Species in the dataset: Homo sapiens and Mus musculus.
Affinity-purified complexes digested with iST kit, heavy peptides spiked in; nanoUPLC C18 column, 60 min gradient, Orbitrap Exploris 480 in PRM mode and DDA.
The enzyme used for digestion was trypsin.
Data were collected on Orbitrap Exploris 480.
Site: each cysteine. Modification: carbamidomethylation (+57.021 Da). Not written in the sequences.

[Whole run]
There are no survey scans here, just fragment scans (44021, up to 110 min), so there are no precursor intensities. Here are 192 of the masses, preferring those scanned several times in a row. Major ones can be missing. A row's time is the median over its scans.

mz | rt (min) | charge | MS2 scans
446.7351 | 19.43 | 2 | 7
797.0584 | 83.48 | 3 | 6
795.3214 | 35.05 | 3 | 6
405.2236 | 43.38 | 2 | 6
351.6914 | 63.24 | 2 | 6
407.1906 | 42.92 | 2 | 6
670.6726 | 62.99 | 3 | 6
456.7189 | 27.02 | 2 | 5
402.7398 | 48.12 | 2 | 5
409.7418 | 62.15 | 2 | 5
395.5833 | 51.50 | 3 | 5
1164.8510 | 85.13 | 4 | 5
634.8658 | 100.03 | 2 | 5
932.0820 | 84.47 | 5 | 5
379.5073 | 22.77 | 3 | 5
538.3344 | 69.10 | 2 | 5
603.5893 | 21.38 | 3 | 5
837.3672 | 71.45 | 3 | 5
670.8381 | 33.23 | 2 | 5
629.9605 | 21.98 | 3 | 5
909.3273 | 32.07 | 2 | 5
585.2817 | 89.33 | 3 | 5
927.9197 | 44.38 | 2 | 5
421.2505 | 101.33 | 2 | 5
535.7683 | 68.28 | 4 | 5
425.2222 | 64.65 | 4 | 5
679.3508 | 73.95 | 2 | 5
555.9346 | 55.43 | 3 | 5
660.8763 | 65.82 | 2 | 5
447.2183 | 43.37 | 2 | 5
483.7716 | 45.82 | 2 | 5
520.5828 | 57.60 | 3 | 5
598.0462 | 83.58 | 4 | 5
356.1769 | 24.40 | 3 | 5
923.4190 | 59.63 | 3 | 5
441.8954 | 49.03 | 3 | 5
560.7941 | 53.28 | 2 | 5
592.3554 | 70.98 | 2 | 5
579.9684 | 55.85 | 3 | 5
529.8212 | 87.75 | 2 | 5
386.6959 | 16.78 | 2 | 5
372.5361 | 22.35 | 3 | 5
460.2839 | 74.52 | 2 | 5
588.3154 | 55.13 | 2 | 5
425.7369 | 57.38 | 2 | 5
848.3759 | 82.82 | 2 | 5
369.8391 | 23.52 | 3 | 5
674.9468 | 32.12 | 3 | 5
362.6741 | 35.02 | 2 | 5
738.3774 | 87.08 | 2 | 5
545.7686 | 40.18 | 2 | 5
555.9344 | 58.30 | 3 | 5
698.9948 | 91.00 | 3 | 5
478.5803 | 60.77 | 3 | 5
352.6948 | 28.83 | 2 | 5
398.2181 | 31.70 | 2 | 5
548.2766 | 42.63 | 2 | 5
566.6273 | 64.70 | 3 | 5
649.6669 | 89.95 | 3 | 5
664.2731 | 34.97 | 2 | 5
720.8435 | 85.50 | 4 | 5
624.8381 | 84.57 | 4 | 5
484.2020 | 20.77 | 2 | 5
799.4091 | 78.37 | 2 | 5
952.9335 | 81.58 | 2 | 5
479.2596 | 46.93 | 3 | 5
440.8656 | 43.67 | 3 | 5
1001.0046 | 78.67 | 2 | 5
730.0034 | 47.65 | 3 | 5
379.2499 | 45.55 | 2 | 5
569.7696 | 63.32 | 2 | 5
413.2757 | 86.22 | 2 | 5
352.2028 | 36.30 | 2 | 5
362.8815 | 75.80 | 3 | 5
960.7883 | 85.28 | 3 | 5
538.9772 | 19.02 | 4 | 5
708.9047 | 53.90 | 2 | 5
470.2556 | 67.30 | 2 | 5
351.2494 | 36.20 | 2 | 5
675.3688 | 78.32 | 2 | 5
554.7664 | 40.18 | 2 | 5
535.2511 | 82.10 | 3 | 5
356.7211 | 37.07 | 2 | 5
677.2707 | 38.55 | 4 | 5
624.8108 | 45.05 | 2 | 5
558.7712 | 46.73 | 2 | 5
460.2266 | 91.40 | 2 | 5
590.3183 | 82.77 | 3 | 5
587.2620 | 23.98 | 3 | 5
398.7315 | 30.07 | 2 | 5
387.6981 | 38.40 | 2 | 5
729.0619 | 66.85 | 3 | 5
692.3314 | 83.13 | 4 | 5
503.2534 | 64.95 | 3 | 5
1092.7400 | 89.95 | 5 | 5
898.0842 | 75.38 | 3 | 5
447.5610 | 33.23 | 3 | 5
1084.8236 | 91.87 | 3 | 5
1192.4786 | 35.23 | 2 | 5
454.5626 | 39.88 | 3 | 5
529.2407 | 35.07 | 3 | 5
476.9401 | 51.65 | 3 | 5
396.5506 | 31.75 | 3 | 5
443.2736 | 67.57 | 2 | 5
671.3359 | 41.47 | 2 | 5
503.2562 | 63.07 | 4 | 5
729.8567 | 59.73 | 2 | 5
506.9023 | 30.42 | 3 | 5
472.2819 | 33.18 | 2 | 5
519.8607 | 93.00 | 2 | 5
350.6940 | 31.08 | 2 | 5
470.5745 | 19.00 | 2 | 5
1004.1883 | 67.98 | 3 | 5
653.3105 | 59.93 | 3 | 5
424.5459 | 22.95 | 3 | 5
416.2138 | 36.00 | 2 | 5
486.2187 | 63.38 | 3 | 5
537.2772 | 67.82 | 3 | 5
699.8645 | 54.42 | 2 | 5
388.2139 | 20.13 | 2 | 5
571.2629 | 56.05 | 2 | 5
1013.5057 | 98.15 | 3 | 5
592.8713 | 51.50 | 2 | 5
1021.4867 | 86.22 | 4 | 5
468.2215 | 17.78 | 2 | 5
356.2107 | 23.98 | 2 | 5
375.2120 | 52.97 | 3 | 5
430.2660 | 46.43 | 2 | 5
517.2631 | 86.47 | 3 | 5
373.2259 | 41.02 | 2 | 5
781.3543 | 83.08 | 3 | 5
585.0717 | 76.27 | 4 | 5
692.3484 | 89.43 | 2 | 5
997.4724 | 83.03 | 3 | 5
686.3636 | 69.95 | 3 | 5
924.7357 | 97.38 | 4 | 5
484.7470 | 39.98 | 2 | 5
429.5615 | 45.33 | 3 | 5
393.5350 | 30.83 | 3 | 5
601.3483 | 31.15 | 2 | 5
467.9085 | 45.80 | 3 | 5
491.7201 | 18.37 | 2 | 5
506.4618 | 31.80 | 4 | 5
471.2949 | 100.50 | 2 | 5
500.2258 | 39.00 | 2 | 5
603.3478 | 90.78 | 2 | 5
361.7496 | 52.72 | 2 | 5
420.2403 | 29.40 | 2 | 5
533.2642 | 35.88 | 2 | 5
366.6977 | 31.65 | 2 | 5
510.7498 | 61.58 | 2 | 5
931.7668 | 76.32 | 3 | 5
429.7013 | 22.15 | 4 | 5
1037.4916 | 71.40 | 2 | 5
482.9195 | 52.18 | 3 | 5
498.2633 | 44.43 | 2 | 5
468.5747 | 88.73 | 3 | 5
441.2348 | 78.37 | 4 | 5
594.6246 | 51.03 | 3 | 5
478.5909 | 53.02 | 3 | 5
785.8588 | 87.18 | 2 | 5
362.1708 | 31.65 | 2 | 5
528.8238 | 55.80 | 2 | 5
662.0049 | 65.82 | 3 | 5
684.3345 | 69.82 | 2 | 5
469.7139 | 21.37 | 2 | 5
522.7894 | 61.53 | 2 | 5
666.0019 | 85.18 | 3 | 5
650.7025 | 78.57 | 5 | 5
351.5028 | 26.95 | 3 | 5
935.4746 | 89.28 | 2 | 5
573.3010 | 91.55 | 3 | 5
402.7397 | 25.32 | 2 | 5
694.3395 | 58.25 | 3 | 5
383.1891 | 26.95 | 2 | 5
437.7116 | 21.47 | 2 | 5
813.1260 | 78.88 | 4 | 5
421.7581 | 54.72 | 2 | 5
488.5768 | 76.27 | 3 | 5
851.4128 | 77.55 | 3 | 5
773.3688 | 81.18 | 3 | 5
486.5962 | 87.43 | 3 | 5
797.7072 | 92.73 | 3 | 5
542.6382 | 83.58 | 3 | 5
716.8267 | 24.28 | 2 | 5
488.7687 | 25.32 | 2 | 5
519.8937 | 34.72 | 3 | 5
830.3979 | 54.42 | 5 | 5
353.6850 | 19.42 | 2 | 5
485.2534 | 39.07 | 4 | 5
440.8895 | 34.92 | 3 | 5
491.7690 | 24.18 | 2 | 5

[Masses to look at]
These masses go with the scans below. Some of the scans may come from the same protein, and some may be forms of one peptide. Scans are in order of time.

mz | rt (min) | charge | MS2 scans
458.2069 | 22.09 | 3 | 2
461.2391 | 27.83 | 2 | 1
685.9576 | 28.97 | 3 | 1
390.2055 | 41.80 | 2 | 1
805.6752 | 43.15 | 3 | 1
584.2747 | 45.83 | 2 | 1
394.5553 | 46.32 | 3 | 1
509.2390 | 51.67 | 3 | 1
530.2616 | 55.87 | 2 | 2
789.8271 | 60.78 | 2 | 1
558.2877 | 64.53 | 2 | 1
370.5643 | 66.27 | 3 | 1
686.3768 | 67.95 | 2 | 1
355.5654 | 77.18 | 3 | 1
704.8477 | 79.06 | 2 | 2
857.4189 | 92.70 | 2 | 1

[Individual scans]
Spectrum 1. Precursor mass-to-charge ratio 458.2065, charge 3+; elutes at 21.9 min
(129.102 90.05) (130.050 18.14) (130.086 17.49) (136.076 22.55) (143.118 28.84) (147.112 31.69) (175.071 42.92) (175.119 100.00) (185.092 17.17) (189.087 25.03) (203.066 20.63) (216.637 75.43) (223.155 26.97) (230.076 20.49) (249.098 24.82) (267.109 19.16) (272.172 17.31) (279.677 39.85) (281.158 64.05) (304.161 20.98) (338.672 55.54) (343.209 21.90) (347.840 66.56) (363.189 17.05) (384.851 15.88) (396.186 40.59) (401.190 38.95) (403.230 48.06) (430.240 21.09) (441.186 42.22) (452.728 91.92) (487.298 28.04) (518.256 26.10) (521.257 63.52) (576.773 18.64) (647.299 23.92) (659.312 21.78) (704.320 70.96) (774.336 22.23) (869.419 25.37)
Ions assigned:
m/z 175.12: y1 +R
m/z 216.64: y3²⁺ +TR
m/z 281.16: y4²⁺ +E
m/z 338.67: y5²⁺ +D
m/z 396.19: y6²⁺ +D
m/z 452.73: y7²⁺ +I
m/z 521.26: y8²⁺ +H
m/z 347.84: y8³⁺
m/z 203.07: b2 +DS
m/z 659.31: y5-NH3
m/z 774.34: y6-NH3
m/z 576.77: y9-H2O²⁺
m/z 175.07: a2
m/z 249.10: internal EH-H2O
m/z 267.11: internal EH
First choice: DSEHIDDETRR
Estimated probability: 99%
Other candidates: none in contention
Protein: Epiplakin (EPPK1, P58107)

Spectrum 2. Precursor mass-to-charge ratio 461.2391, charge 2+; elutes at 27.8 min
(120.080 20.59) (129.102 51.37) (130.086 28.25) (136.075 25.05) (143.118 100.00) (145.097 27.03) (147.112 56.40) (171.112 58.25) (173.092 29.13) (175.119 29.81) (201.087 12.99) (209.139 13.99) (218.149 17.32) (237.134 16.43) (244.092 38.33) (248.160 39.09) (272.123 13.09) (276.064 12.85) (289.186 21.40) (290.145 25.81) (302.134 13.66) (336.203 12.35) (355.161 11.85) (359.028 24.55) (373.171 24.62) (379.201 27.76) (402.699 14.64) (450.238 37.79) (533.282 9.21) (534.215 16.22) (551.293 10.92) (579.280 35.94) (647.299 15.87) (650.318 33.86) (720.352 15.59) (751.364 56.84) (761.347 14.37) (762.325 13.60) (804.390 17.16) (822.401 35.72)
Ions assigned:
m/z 147.11: y1 +K
m/z 248.16: y2 +T
m/z 379.20: y3 +M
m/z 450.24: y4 +A
m/z 579.28: y5 +E
m/z 290.15: y5²⁺
m/z 650.32: y6 +A
m/z 751.36: y7 +T
m/z 822.40: y8 +A
m/z 171.11: b2 +VA
m/z 129.10: y1-H2O
m/z 130.09: y1-NH3
m/z 804.39: y8-H2O
m/z 402.70: y8-H2O²⁺
m/z 143.12: a2
m/z 145.10: internal AT-CO
m/z 173.09: internal AT
m/z 201.09: internal AE
m/z 272.12: internal AEA
m/z 302.13: internal TAE
m/z 373.17: internal ATAE
First choice: VATAEAMTK
Estimated probability: 99%
Other candidates: none in contention
Protein: BLOC-2 complex member HPS5 (HPS5, Q9UPZ3)

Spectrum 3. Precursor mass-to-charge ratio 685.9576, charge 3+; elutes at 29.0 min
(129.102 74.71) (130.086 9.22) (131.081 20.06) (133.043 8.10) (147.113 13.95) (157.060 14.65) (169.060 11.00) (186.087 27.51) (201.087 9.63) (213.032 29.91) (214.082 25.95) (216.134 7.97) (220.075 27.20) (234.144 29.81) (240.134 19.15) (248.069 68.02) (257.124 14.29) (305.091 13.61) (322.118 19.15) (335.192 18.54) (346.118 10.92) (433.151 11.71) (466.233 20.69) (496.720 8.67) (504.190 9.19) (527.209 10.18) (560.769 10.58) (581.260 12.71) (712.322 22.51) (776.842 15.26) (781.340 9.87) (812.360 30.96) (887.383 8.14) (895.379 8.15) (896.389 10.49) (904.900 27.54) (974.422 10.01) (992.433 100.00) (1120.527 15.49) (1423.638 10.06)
Ions assigned:
m/z 147.11: y1 +K
m/z 234.14: y2 +S
m/z 335.19: y3 +T
m/z 466.23: y4 +M
m/z 581.26: y5 +D
m/z 781.34: y7 +AE
m/z 895.38: y8 +N
m/z 992.43: y9 +P
m/z 496.72: y9²⁺
m/z 1120.53: y10 +K
m/z 560.77: y10²⁺
m/z 1423.64: y13 +SSE
m/z 712.32: y13²⁺
m/z 776.84: y14²⁺ +E
m/z 812.36: y15²⁺ +A
m/z 904.90: y17²⁺ +GQ
m/z 248.07: b2 +SC
m/z 305.09: b3 +G
m/z 433.15: b4 +Q
m/z 504.19: b5 +A
m/z 129.10: y1-H2O
m/z 130.09: y1-NH3
m/z 216.13: y2-H2O
m/z 974.42: y9-H2O
m/z 896.39: y17-NH3²⁺
m/z 220.08: a2
m/z 186.09: internal GQ
m/z 201.09: internal AE
m/z 257.12: internal GQA
m/z 346.12: internal CGQ
m/z 527.21: internal PNAED
m/z 133.04: imm C(cam)
First choice: SCGQAESSEKPNAEDMTSK
Estimated probability: 99%
Other candidates: none in contention
Protein: Protein arginine N-methyltransferase 1 (PRMT1, Q99873)

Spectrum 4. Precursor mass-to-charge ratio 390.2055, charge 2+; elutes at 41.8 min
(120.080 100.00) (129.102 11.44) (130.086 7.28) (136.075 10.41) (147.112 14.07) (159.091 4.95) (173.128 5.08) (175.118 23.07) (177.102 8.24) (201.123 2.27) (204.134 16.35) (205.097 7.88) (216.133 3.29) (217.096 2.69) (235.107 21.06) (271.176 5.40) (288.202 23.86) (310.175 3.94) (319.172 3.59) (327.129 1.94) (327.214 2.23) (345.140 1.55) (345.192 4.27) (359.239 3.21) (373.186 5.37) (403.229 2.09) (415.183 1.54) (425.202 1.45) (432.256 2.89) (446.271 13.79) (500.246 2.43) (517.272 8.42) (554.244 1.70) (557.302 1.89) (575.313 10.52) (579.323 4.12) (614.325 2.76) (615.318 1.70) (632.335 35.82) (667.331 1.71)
Ions assigned:
m/z 175.12: y1 +R
m/z 288.20: y2 +L
m/z 359.24: y3 +A
m/z 446.27: y4 +S
m/z 575.31: y5 +E
m/z 632.34: y6 +G
m/z 205.10: b2 +FG
m/z 271.18: y2-NH3
m/z 557.30: y5-H2O
m/z 614.33: y6-H2O
m/z 177.10: a2
m/z 345.14: internal GESA
m/z 120.08: imm F
First choice: FGESALR
Estimated probability: 99%
Other candidates: none in contention
Protein: BLOC-2 complex member HPS5 (HPS5, Q9UPZ3)

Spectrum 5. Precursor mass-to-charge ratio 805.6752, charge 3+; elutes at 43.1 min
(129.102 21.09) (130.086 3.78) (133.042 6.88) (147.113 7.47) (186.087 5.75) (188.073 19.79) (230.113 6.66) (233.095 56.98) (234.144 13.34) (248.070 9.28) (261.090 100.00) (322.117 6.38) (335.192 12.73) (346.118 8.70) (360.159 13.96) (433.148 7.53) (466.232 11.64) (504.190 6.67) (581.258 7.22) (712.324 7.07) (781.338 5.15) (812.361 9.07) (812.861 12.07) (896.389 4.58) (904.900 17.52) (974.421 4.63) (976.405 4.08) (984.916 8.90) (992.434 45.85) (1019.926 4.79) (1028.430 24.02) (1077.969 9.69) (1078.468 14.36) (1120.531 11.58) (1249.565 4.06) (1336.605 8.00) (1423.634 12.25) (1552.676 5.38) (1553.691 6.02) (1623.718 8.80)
Relative to scan 3, this peptide measures about 359.15 Da heavier. Recurring here: that scan's y5, y7, y9, y10, y13, y13²⁺, y15²⁺ and y17²⁺.
Ions assigned:
m/z 147.11: y1 +K
m/z 234.14: y2 +S
m/z 335.19: y3 +T
m/z 466.23: y4 +M
m/z 581.26: y5 +D
m/z 781.34: y7 +AE
m/z 992.43: y9 +PN
m/z 1120.53: y10 +K
m/z 1249.57: y11 +E
m/z 1336.61: y12 +S
m/z 1423.63: y13 +S
m/z 712.32: y13²⁺
m/z 1552.68: y14 +E
m/z 1623.72: y15 +A
m/z 812.36: y15²⁺
m/z 904.90: y17²⁺ +GQ
m/z 984.92: y18²⁺ +C
m/z 1028.43: y19²⁺ +S
m/z 1077.97: y20²⁺ +V
m/z 261.09: b2 +ME
m/z 360.16: b3 +V
m/z 129.10: y1-H2O
m/z 130.09: y1-NH3
m/z 974.42: y9-H2O
m/z 896.39: y17-NH3²⁺
m/z 976.41: y18-NH3²⁺
m/z 1019.93: y19-NH3²⁺
m/z 233.10: a2
m/z 186.09: internal GQ
m/z 248.07: internal SC
m/z 346.12: internal CGQ
m/z 433.15: internal SCGQ
m/z 133.04: imm C(cam)
m/z 812.86: y15²⁺ M+1
m/z 1078.47: y20²⁺ M+1
m/z 1553.69: y14 M+1
First choice: MEVSCGQAESSEKPNAEDMTSK
Estimated probability: 99%
Other candidates: none in contention
Protein: a variant or close relative of Protein arginine N-methyltransferase 1 (PRMT1, Q99873)

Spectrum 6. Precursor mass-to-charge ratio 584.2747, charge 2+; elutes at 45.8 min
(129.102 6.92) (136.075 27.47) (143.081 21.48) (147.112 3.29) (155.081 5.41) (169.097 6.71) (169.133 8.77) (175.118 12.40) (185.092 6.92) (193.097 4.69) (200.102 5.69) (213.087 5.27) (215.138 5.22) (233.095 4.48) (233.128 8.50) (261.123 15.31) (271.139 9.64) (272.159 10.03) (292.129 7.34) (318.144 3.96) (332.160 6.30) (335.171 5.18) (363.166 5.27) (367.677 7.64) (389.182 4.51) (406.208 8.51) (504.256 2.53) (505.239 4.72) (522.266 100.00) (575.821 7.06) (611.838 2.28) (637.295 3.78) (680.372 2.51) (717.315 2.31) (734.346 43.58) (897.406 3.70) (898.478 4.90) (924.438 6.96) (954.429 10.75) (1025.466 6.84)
Ions assigned:
m/z 175.12: y1 +R
m/z 522.27: y4 +PYS
m/z 637.30: y5 +D
m/z 734.35: y6 +P
m/z 367.68: y6²⁺
m/z 897.41: y7 +Y
m/z 954.43: y8 +G
m/z 1025.47: y9 +A
m/z 143.08: b2 +AA
m/z 271.14: b4 +AG
m/z 504.26: y4-H2O
m/z 505.24: y4-NH3
m/z 717.32: y6-NH3
m/z 185.09: internal PD-CO
m/z 200.10: internal AAG
m/z 213.09: internal PD
m/z 233.13: internal YP-CO
m/z 261.12: internal YP
m/z 292.13: internal AGY
m/z 318.14: internal GYP
m/z 363.17: internal AAGY
m/z 389.18: internal AGYP
m/z 136.08: imm Y
First choice: AAAGYPDPYSR
Estimated probability: 99%
Other candidates: none in contention
Protein: Epiplakin (EPPK1, P58107)

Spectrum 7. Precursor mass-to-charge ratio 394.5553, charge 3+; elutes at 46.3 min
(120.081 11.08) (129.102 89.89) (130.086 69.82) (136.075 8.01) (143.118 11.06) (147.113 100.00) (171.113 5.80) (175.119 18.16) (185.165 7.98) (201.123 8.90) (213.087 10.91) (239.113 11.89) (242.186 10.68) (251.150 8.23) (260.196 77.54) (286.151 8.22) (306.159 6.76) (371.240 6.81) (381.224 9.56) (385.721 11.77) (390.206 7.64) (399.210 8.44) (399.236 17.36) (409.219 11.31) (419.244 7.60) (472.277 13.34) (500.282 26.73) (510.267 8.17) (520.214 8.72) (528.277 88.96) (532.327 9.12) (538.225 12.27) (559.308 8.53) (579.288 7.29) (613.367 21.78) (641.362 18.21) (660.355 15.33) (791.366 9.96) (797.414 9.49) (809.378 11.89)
Ions assigned:
m/z 147.11: y1 +K
m/z 260.20: y2 +L
m/z 472.28: y4 +PD
m/z 559.31: y5 +S
m/z 660.36: y6 +T
m/z 797.41: y7 +H
m/z 399.21: y7²⁺
m/z 171.11: b2 +IG
m/z 129.10: y1-H2O
m/z 130.09: y1-NH3
m/z 242.19: y2-H2O
m/z 390.21: y7-H2O²⁺
m/z 143.12: a2
m/z 213.09: internal PD
m/z 239.11: internal HT
m/z 251.15: internal LH
m/z 409.22: internal GTLH
First choice: IGTLHTSPDLK
Estimated probability: 99%
Other candidates: none in contention
Protein: BLOC-2 complex member HPS5 (HPS5, Q9UPZ3)

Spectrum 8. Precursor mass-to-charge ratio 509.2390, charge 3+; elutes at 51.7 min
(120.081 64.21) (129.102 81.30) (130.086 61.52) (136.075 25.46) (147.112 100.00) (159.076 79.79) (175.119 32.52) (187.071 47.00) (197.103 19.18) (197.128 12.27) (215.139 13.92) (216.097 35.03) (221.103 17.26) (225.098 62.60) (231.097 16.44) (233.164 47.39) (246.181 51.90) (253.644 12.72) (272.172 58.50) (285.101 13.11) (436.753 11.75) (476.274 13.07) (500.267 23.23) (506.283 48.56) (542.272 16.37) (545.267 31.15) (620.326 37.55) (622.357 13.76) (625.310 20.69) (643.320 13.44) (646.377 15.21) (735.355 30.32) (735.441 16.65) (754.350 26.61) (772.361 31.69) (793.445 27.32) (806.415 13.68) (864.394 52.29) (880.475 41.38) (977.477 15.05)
Ions assigned:
m/z 175.12: y1 +R
m/z 272.17: y2 +P
m/z 506.28: y4 +PH
m/z 253.64: y4²⁺
m/z 620.33: y5 +N
m/z 735.36: y6 +D
m/z 864.39: y7 +E
m/z 977.48: y8 +I
m/z 187.07: b2 +DA
m/z 159.08: a2
m/z 120.08: imm F
First choice: DASQFIEDNPHPR
Estimated probability: 99%
Other candidates: none in contention
Protein: WD repeat-containing protein 35 (WDR35, Q9P2L0)
Another precursor seems to contribute: HSFGLTEVK (2+, m/z 509.27): y1 147.11, b2 225.10, y2 246.18, y4 476.27, b5 542.27, b6 643.32, y6 646.38, b7 772.36, y7 793.45, y8 880.48

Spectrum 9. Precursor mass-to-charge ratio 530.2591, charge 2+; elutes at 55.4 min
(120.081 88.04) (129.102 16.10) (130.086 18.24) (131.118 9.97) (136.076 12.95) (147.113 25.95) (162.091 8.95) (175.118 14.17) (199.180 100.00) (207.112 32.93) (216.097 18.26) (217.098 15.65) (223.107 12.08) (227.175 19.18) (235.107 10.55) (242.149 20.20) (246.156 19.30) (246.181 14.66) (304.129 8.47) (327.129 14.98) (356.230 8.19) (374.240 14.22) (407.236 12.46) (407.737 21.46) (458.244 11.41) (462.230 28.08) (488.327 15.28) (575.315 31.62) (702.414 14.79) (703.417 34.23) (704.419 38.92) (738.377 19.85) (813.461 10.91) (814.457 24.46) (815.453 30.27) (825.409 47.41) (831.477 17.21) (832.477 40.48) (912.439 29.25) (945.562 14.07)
Ions assigned:
m/z 175.12: y1 +R
m/z 246.16: y2 +A
m/z 462.23: y4 +SE
m/z 575.32: y5 +L
m/z 738.38: y6 +Y
m/z 825.41: y7 +S
m/z 912.44: y8 +S
m/z 235.11: b2 +FS
m/z 223.11: y4-NH3²⁺
m/z 217.10: b2-H2O
m/z 304.13: b3-H2O
m/z 207.11: a2
m/z 120.08: imm F
m/z 136.08: imm Y
First choice: FSSYLSEAR
Estimated probability: 99%
Other candidates: none in contention
Protein: Epiplakin (EPPK1, P58107)

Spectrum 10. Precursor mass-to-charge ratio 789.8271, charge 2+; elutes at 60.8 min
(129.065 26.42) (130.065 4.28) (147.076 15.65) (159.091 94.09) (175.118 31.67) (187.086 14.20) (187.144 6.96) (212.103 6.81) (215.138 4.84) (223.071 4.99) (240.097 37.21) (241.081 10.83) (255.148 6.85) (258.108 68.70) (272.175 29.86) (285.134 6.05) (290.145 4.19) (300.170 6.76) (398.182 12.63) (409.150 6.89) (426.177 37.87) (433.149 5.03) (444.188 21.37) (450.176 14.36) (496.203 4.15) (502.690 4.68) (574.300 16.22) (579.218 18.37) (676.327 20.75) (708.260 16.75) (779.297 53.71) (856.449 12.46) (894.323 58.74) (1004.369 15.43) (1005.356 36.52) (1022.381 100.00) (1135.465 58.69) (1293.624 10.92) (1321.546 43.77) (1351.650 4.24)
Ions assigned:
m/z 175.12: y1 +R
m/z 290.15: y2 +D
m/z 450.18: y3 +C
m/z 579.22: y4 +E
m/z 708.26: y5 +E
m/z 779.30: y6 +A
m/z 894.32: y7 +D
m/z 1022.38: y8 +Q
m/z 1135.47: y9 +I
m/z 1321.55: y10 +W
m/z 258.11: b2 +EQ
m/z 444.19: b3 +W
m/z 433.15: y3-NH3
m/z 1004.37: y8-H2O
m/z 1005.36: y8-NH3
m/z 502.69: y8-H2O²⁺
m/z 240.10: b2-H2O
m/z 241.08: b2-NH3
m/z 426.18: b3-H2O
m/z 272.18: internal WI-CO
m/z 300.17: internal WI
m/z 159.09: imm W
First choice: EQWIQDAEECDR
Estimated probability: 99%
Other candidates: none in contention
Protein: Pre-mRNA-processing factor 6 (PRPF6, O94906)

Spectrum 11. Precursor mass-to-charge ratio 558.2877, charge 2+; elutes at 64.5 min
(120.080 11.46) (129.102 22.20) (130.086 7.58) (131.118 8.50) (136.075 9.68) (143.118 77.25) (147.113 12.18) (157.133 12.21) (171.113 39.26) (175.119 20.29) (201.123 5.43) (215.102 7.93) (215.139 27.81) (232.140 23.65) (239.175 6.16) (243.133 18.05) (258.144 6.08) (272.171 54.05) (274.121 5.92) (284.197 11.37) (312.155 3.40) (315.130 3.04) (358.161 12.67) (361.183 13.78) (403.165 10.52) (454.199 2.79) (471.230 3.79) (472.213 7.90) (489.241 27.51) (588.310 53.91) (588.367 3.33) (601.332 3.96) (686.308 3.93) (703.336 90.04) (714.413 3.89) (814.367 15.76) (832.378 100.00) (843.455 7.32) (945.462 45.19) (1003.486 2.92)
Ions assigned:
m/z 175.12: y1 +R
m/z 232.14: y2 +G
m/z 361.18: y3 +E
m/z 489.24: y4 +Q
m/z 588.31: y5 +V
m/z 703.34: y6 +D
m/z 832.38: y7 +E
m/z 945.46: y8 +L
m/z 171.11: b2 +GL
m/z 284.20: b3 +L
m/z 471.23: y4-H2O
m/z 472.21: y4-NH3
m/z 686.31: y6-NH3
m/z 814.37: y7-H2O
m/z 143.12: a2
m/z 215.10: internal DV
m/z 215.14: internal LE-CO
m/z 243.13: internal LE
m/z 315.13: internal QEG
m/z 358.16: internal LED
First choice: GLLEDVQEGR
Estimated probability: 99%
Other candidates: none in contention
Protein: Epiplakin (EPPK1, P58107)

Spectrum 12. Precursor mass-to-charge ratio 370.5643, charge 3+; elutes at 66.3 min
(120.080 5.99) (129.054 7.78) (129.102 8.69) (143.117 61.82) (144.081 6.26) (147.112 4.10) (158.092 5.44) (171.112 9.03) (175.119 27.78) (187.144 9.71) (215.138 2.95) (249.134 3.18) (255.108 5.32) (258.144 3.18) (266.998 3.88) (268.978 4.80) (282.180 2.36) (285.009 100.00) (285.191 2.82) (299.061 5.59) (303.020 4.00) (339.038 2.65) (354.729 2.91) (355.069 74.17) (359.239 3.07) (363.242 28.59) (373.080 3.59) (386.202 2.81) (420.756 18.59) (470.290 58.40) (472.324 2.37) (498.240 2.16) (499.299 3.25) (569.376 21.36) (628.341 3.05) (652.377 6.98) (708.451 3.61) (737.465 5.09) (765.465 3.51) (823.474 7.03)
Ions assigned:
m/z 175.12: y1 +R
m/z 359.24: y3 +AL
m/z 472.32: y4 +L
m/z 569.38: y5 +P
m/z 285.19: y5²⁺
m/z 363.24: y6²⁺ +R
m/z 420.76: y7²⁺ +D
m/z 470.29: y8²⁺ +V
m/z 171.11: b2 +GL
m/z 158.09: y1-NH3
m/z 708.45: y6-NH3
m/z 354.73: y6-NH3²⁺
m/z 823.47: y7-NH3
m/z 143.12: a2
m/z 282.18: internal PLA
First choice: GLVDRPLALR
Estimated probability: 99%
Other candidates: none in contention
Protein: Epiplakin (EPPK1, P58107)

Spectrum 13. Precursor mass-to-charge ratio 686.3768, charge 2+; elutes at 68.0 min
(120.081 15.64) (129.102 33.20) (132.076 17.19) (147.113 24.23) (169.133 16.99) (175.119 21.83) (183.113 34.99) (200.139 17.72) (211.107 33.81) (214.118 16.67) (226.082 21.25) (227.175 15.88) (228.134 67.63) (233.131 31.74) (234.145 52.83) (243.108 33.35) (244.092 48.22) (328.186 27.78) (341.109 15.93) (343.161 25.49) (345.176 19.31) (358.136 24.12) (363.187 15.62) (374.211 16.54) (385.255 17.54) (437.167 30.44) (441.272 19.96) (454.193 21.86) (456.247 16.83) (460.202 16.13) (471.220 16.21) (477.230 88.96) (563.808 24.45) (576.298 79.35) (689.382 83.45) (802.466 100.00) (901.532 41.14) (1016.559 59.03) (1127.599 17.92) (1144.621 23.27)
Ions assigned:
m/z 147.11: y1 +K
m/z 234.15: y2 +S
m/z 363.19: y3 +E
m/z 477.23: y4 +N
m/z 576.30: y5 +V
m/z 689.38: y6 +L
m/z 802.47: y7 +L
m/z 901.53: y8 +V
m/z 1016.56: y9 +D
m/z 1144.62: y10 +Q
m/z 228.13: b2 +LN
m/z 471.22: b4 +QD
m/z 129.10: y1-H2O
m/z 345.18: y3-H2O
m/z 460.20: y4-NH3
m/z 1127.60: y10-NH3
m/z 563.81: y10-H2O²⁺
m/z 211.11: b2-NH3
m/z 454.19: b4-NH3
m/z 200.14: a2
m/z 214.12: internal VN
m/z 227.18: internal LL
m/z 243.11: internal NQ
m/z 244.09: internal QD
m/z 328.19: internal DVL
m/z 343.16: internal QDV
m/z 358.14: internal NQD
m/z 441.27: internal DVLL
m/z 456.25: internal QDVL
First choice: LNQDVLLVNESK
Estimated probability: 99%
Other candidates: none in contention
Protein: BLOC-2 complex member HPS5 (HPS5, Q9UPZ3)

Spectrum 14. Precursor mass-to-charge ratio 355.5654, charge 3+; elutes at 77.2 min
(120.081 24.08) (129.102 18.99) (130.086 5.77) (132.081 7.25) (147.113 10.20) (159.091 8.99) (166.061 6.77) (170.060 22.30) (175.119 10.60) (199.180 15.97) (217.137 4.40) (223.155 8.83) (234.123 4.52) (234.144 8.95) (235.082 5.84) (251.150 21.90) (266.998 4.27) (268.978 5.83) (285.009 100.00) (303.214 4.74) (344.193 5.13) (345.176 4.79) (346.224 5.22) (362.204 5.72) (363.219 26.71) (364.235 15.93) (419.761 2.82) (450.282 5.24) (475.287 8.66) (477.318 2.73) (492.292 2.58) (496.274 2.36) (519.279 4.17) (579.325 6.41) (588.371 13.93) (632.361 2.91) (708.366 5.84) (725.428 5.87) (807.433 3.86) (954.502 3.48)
Ions assigned:
m/z 147.11: y1 +K
m/z 234.14: y2 +S
m/z 362.20: y3 +Q
m/z 475.29: y4 +I
m/z 588.37: y5 +L
m/z 725.43: y6 +H
m/z 363.22: y6²⁺
m/z 419.76: y7²⁺ +L
m/z 477.32: b4
m/z 129.10: y1-H2O
m/z 130.09: y1-NH3
m/z 344.19: y3-H2O
m/z 345.18: y3-NH3
m/z 199.18: a2
m/z 364.24: internal LLH
m/z 492.29: internal HLIQ
First choice: LLLHLIQSK
Estimated probability: 99%
Other candidates: none in contention
Protein: BLOC-2 complex member HPS5 (HPS5, Q9UPZ3)

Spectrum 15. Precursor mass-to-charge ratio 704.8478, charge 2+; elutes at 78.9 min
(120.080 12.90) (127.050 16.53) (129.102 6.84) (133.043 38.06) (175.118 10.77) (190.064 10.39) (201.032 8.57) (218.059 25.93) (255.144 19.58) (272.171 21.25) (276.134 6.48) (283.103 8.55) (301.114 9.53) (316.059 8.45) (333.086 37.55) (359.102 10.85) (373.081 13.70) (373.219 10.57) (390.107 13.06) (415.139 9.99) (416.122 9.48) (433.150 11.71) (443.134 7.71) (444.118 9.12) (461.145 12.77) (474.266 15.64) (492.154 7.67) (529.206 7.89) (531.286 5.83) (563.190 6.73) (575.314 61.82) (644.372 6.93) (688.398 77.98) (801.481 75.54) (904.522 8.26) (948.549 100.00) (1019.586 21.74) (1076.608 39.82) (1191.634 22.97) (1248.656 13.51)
Ions assigned:
m/z 175.12: y1 +R
m/z 272.17: y2 +P
m/z 373.22: y3 +T
m/z 474.27: y4 +T
m/z 575.31: y5 +T
m/z 688.40: y6 +L
m/z 801.48: y7 +L
m/z 948.55: y8 +F
m/z 1019.59: y9 +A
m/z 1076.61: y10 +G
m/z 1191.63: y11 +D
m/z 1248.66: y12 +G
m/z 218.06: b2 +CG
m/z 333.09: b3 +D
m/z 390.11: b4 +G
m/z 461.15: b5 +A
m/z 255.14: y2-NH3
m/z 443.13: b5-H2O
m/z 133.04: a1
m/z 190.06: a2
m/z 433.15: a5
m/z 276.13: internal GAF
m/z 301.11: internal GDGA
m/z 120.08: imm F
First choice: CGDGAFLLTTTPR
Estimated probability: 99%
Other candidates: none in contention
Protein: Paraspeckle component 1 (PSPC1, Q8WXF1)

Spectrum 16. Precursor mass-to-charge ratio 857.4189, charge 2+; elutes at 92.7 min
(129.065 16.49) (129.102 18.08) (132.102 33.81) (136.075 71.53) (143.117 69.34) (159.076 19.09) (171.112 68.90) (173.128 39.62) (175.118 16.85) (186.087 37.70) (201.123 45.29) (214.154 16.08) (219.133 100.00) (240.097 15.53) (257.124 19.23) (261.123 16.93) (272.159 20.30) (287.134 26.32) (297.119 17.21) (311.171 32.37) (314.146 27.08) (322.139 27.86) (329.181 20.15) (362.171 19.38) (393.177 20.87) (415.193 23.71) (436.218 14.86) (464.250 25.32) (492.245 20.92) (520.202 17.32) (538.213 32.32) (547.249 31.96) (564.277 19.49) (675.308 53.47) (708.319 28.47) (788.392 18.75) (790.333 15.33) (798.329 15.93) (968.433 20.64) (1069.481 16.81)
Ions assigned:
m/z 132.10: y1 +L
m/z 219.13: y2 +S
m/z 171.11: b2 +AV
m/z 272.16: b3 +T
m/z 329.18: b4 +G
m/z 492.25: b5 +Y
m/z 708.32: b7 +TD
m/z 968.43: b9 +PY
m/z 1069.48: b10 +T
m/z 201.12: y2-H2O
m/z 311.17: b4-H2O
m/z 143.12: a2
m/z 464.25: a5
m/z 159.08: internal TG
m/z 186.09: internal GQ
m/z 257.12: internal QQ
m/z 261.12: internal PY
m/z 287.13: internal TGQ
m/z 314.15: internal GQQ
m/z 322.14: internal TGY
m/z 362.17: internal PYT
m/z 415.19: internal TGQQ
m/z 547.25: internal PYTGQ
m/z 675.31: internal PYTGQQ
m/z 136.08: imm Y
First choice: AVTGYTDPYTGQQISL
Estimated probability: 99%
Other candidates: none in contention
Protein: Epiplakin (EPPK1, P58107)

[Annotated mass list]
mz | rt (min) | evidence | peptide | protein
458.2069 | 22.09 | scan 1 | DSEHIDDETRR | EPPK1
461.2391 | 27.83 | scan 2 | VATAEAMTK | HPS5
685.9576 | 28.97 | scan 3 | SCGQAESSEKPNAEDMTSK | PRMT1
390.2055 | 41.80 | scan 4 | FGESALR | HPS5
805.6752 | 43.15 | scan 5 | MEVSCGQAESSEKPNAEDMTSK | a variant or close relative of PRMT1
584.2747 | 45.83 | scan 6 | AAAGYPDPYSR | EPPK1
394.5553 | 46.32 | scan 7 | IGTLHTSPDLK | HPS5
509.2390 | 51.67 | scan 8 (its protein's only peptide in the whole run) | DASQFIEDNPHPR | WDR35 (rests on one peptide)
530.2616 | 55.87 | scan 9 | FSSYLSEAR | EPPK1
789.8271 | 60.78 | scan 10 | EQWIQDAEECDR | PRPF6
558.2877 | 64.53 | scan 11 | GLLEDVQEGR | EPPK1
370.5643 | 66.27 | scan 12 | GLVDRPLALR | EPPK1
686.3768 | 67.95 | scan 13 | LNQDVLLVNESK | HPS5
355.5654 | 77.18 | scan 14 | LLLHLIQSK | HPS5
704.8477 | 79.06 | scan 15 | CGDGAFLLTTTPR | PSPC1
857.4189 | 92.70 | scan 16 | AVTGYTDPYTGQQISL | EPPK1

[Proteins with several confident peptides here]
- Scans 1, 6, 9, 11, 12 and 16: 6 peptides of Epiplakin (EPPK1, P58107). These scans cover residues 384-393, 687-702, 1160-1169, 1323-1333, 2091-2101 and 2664-2672 of its 5088 residues.
- Scans 2, 4, 7, 13 and 14: 5 peptides of BLOC-2 complex member HPS5 (HPS5, Q9UPZ3). These scans cover residues 557-567, 615-623, 669-680, 859-865 and 1031-1039 of its 1129 residues.
- Scans 3 and 5: 2 peptides of Protein arginine N-methyltransferase 1 (PRMT1, Q99873) or of its close relatives.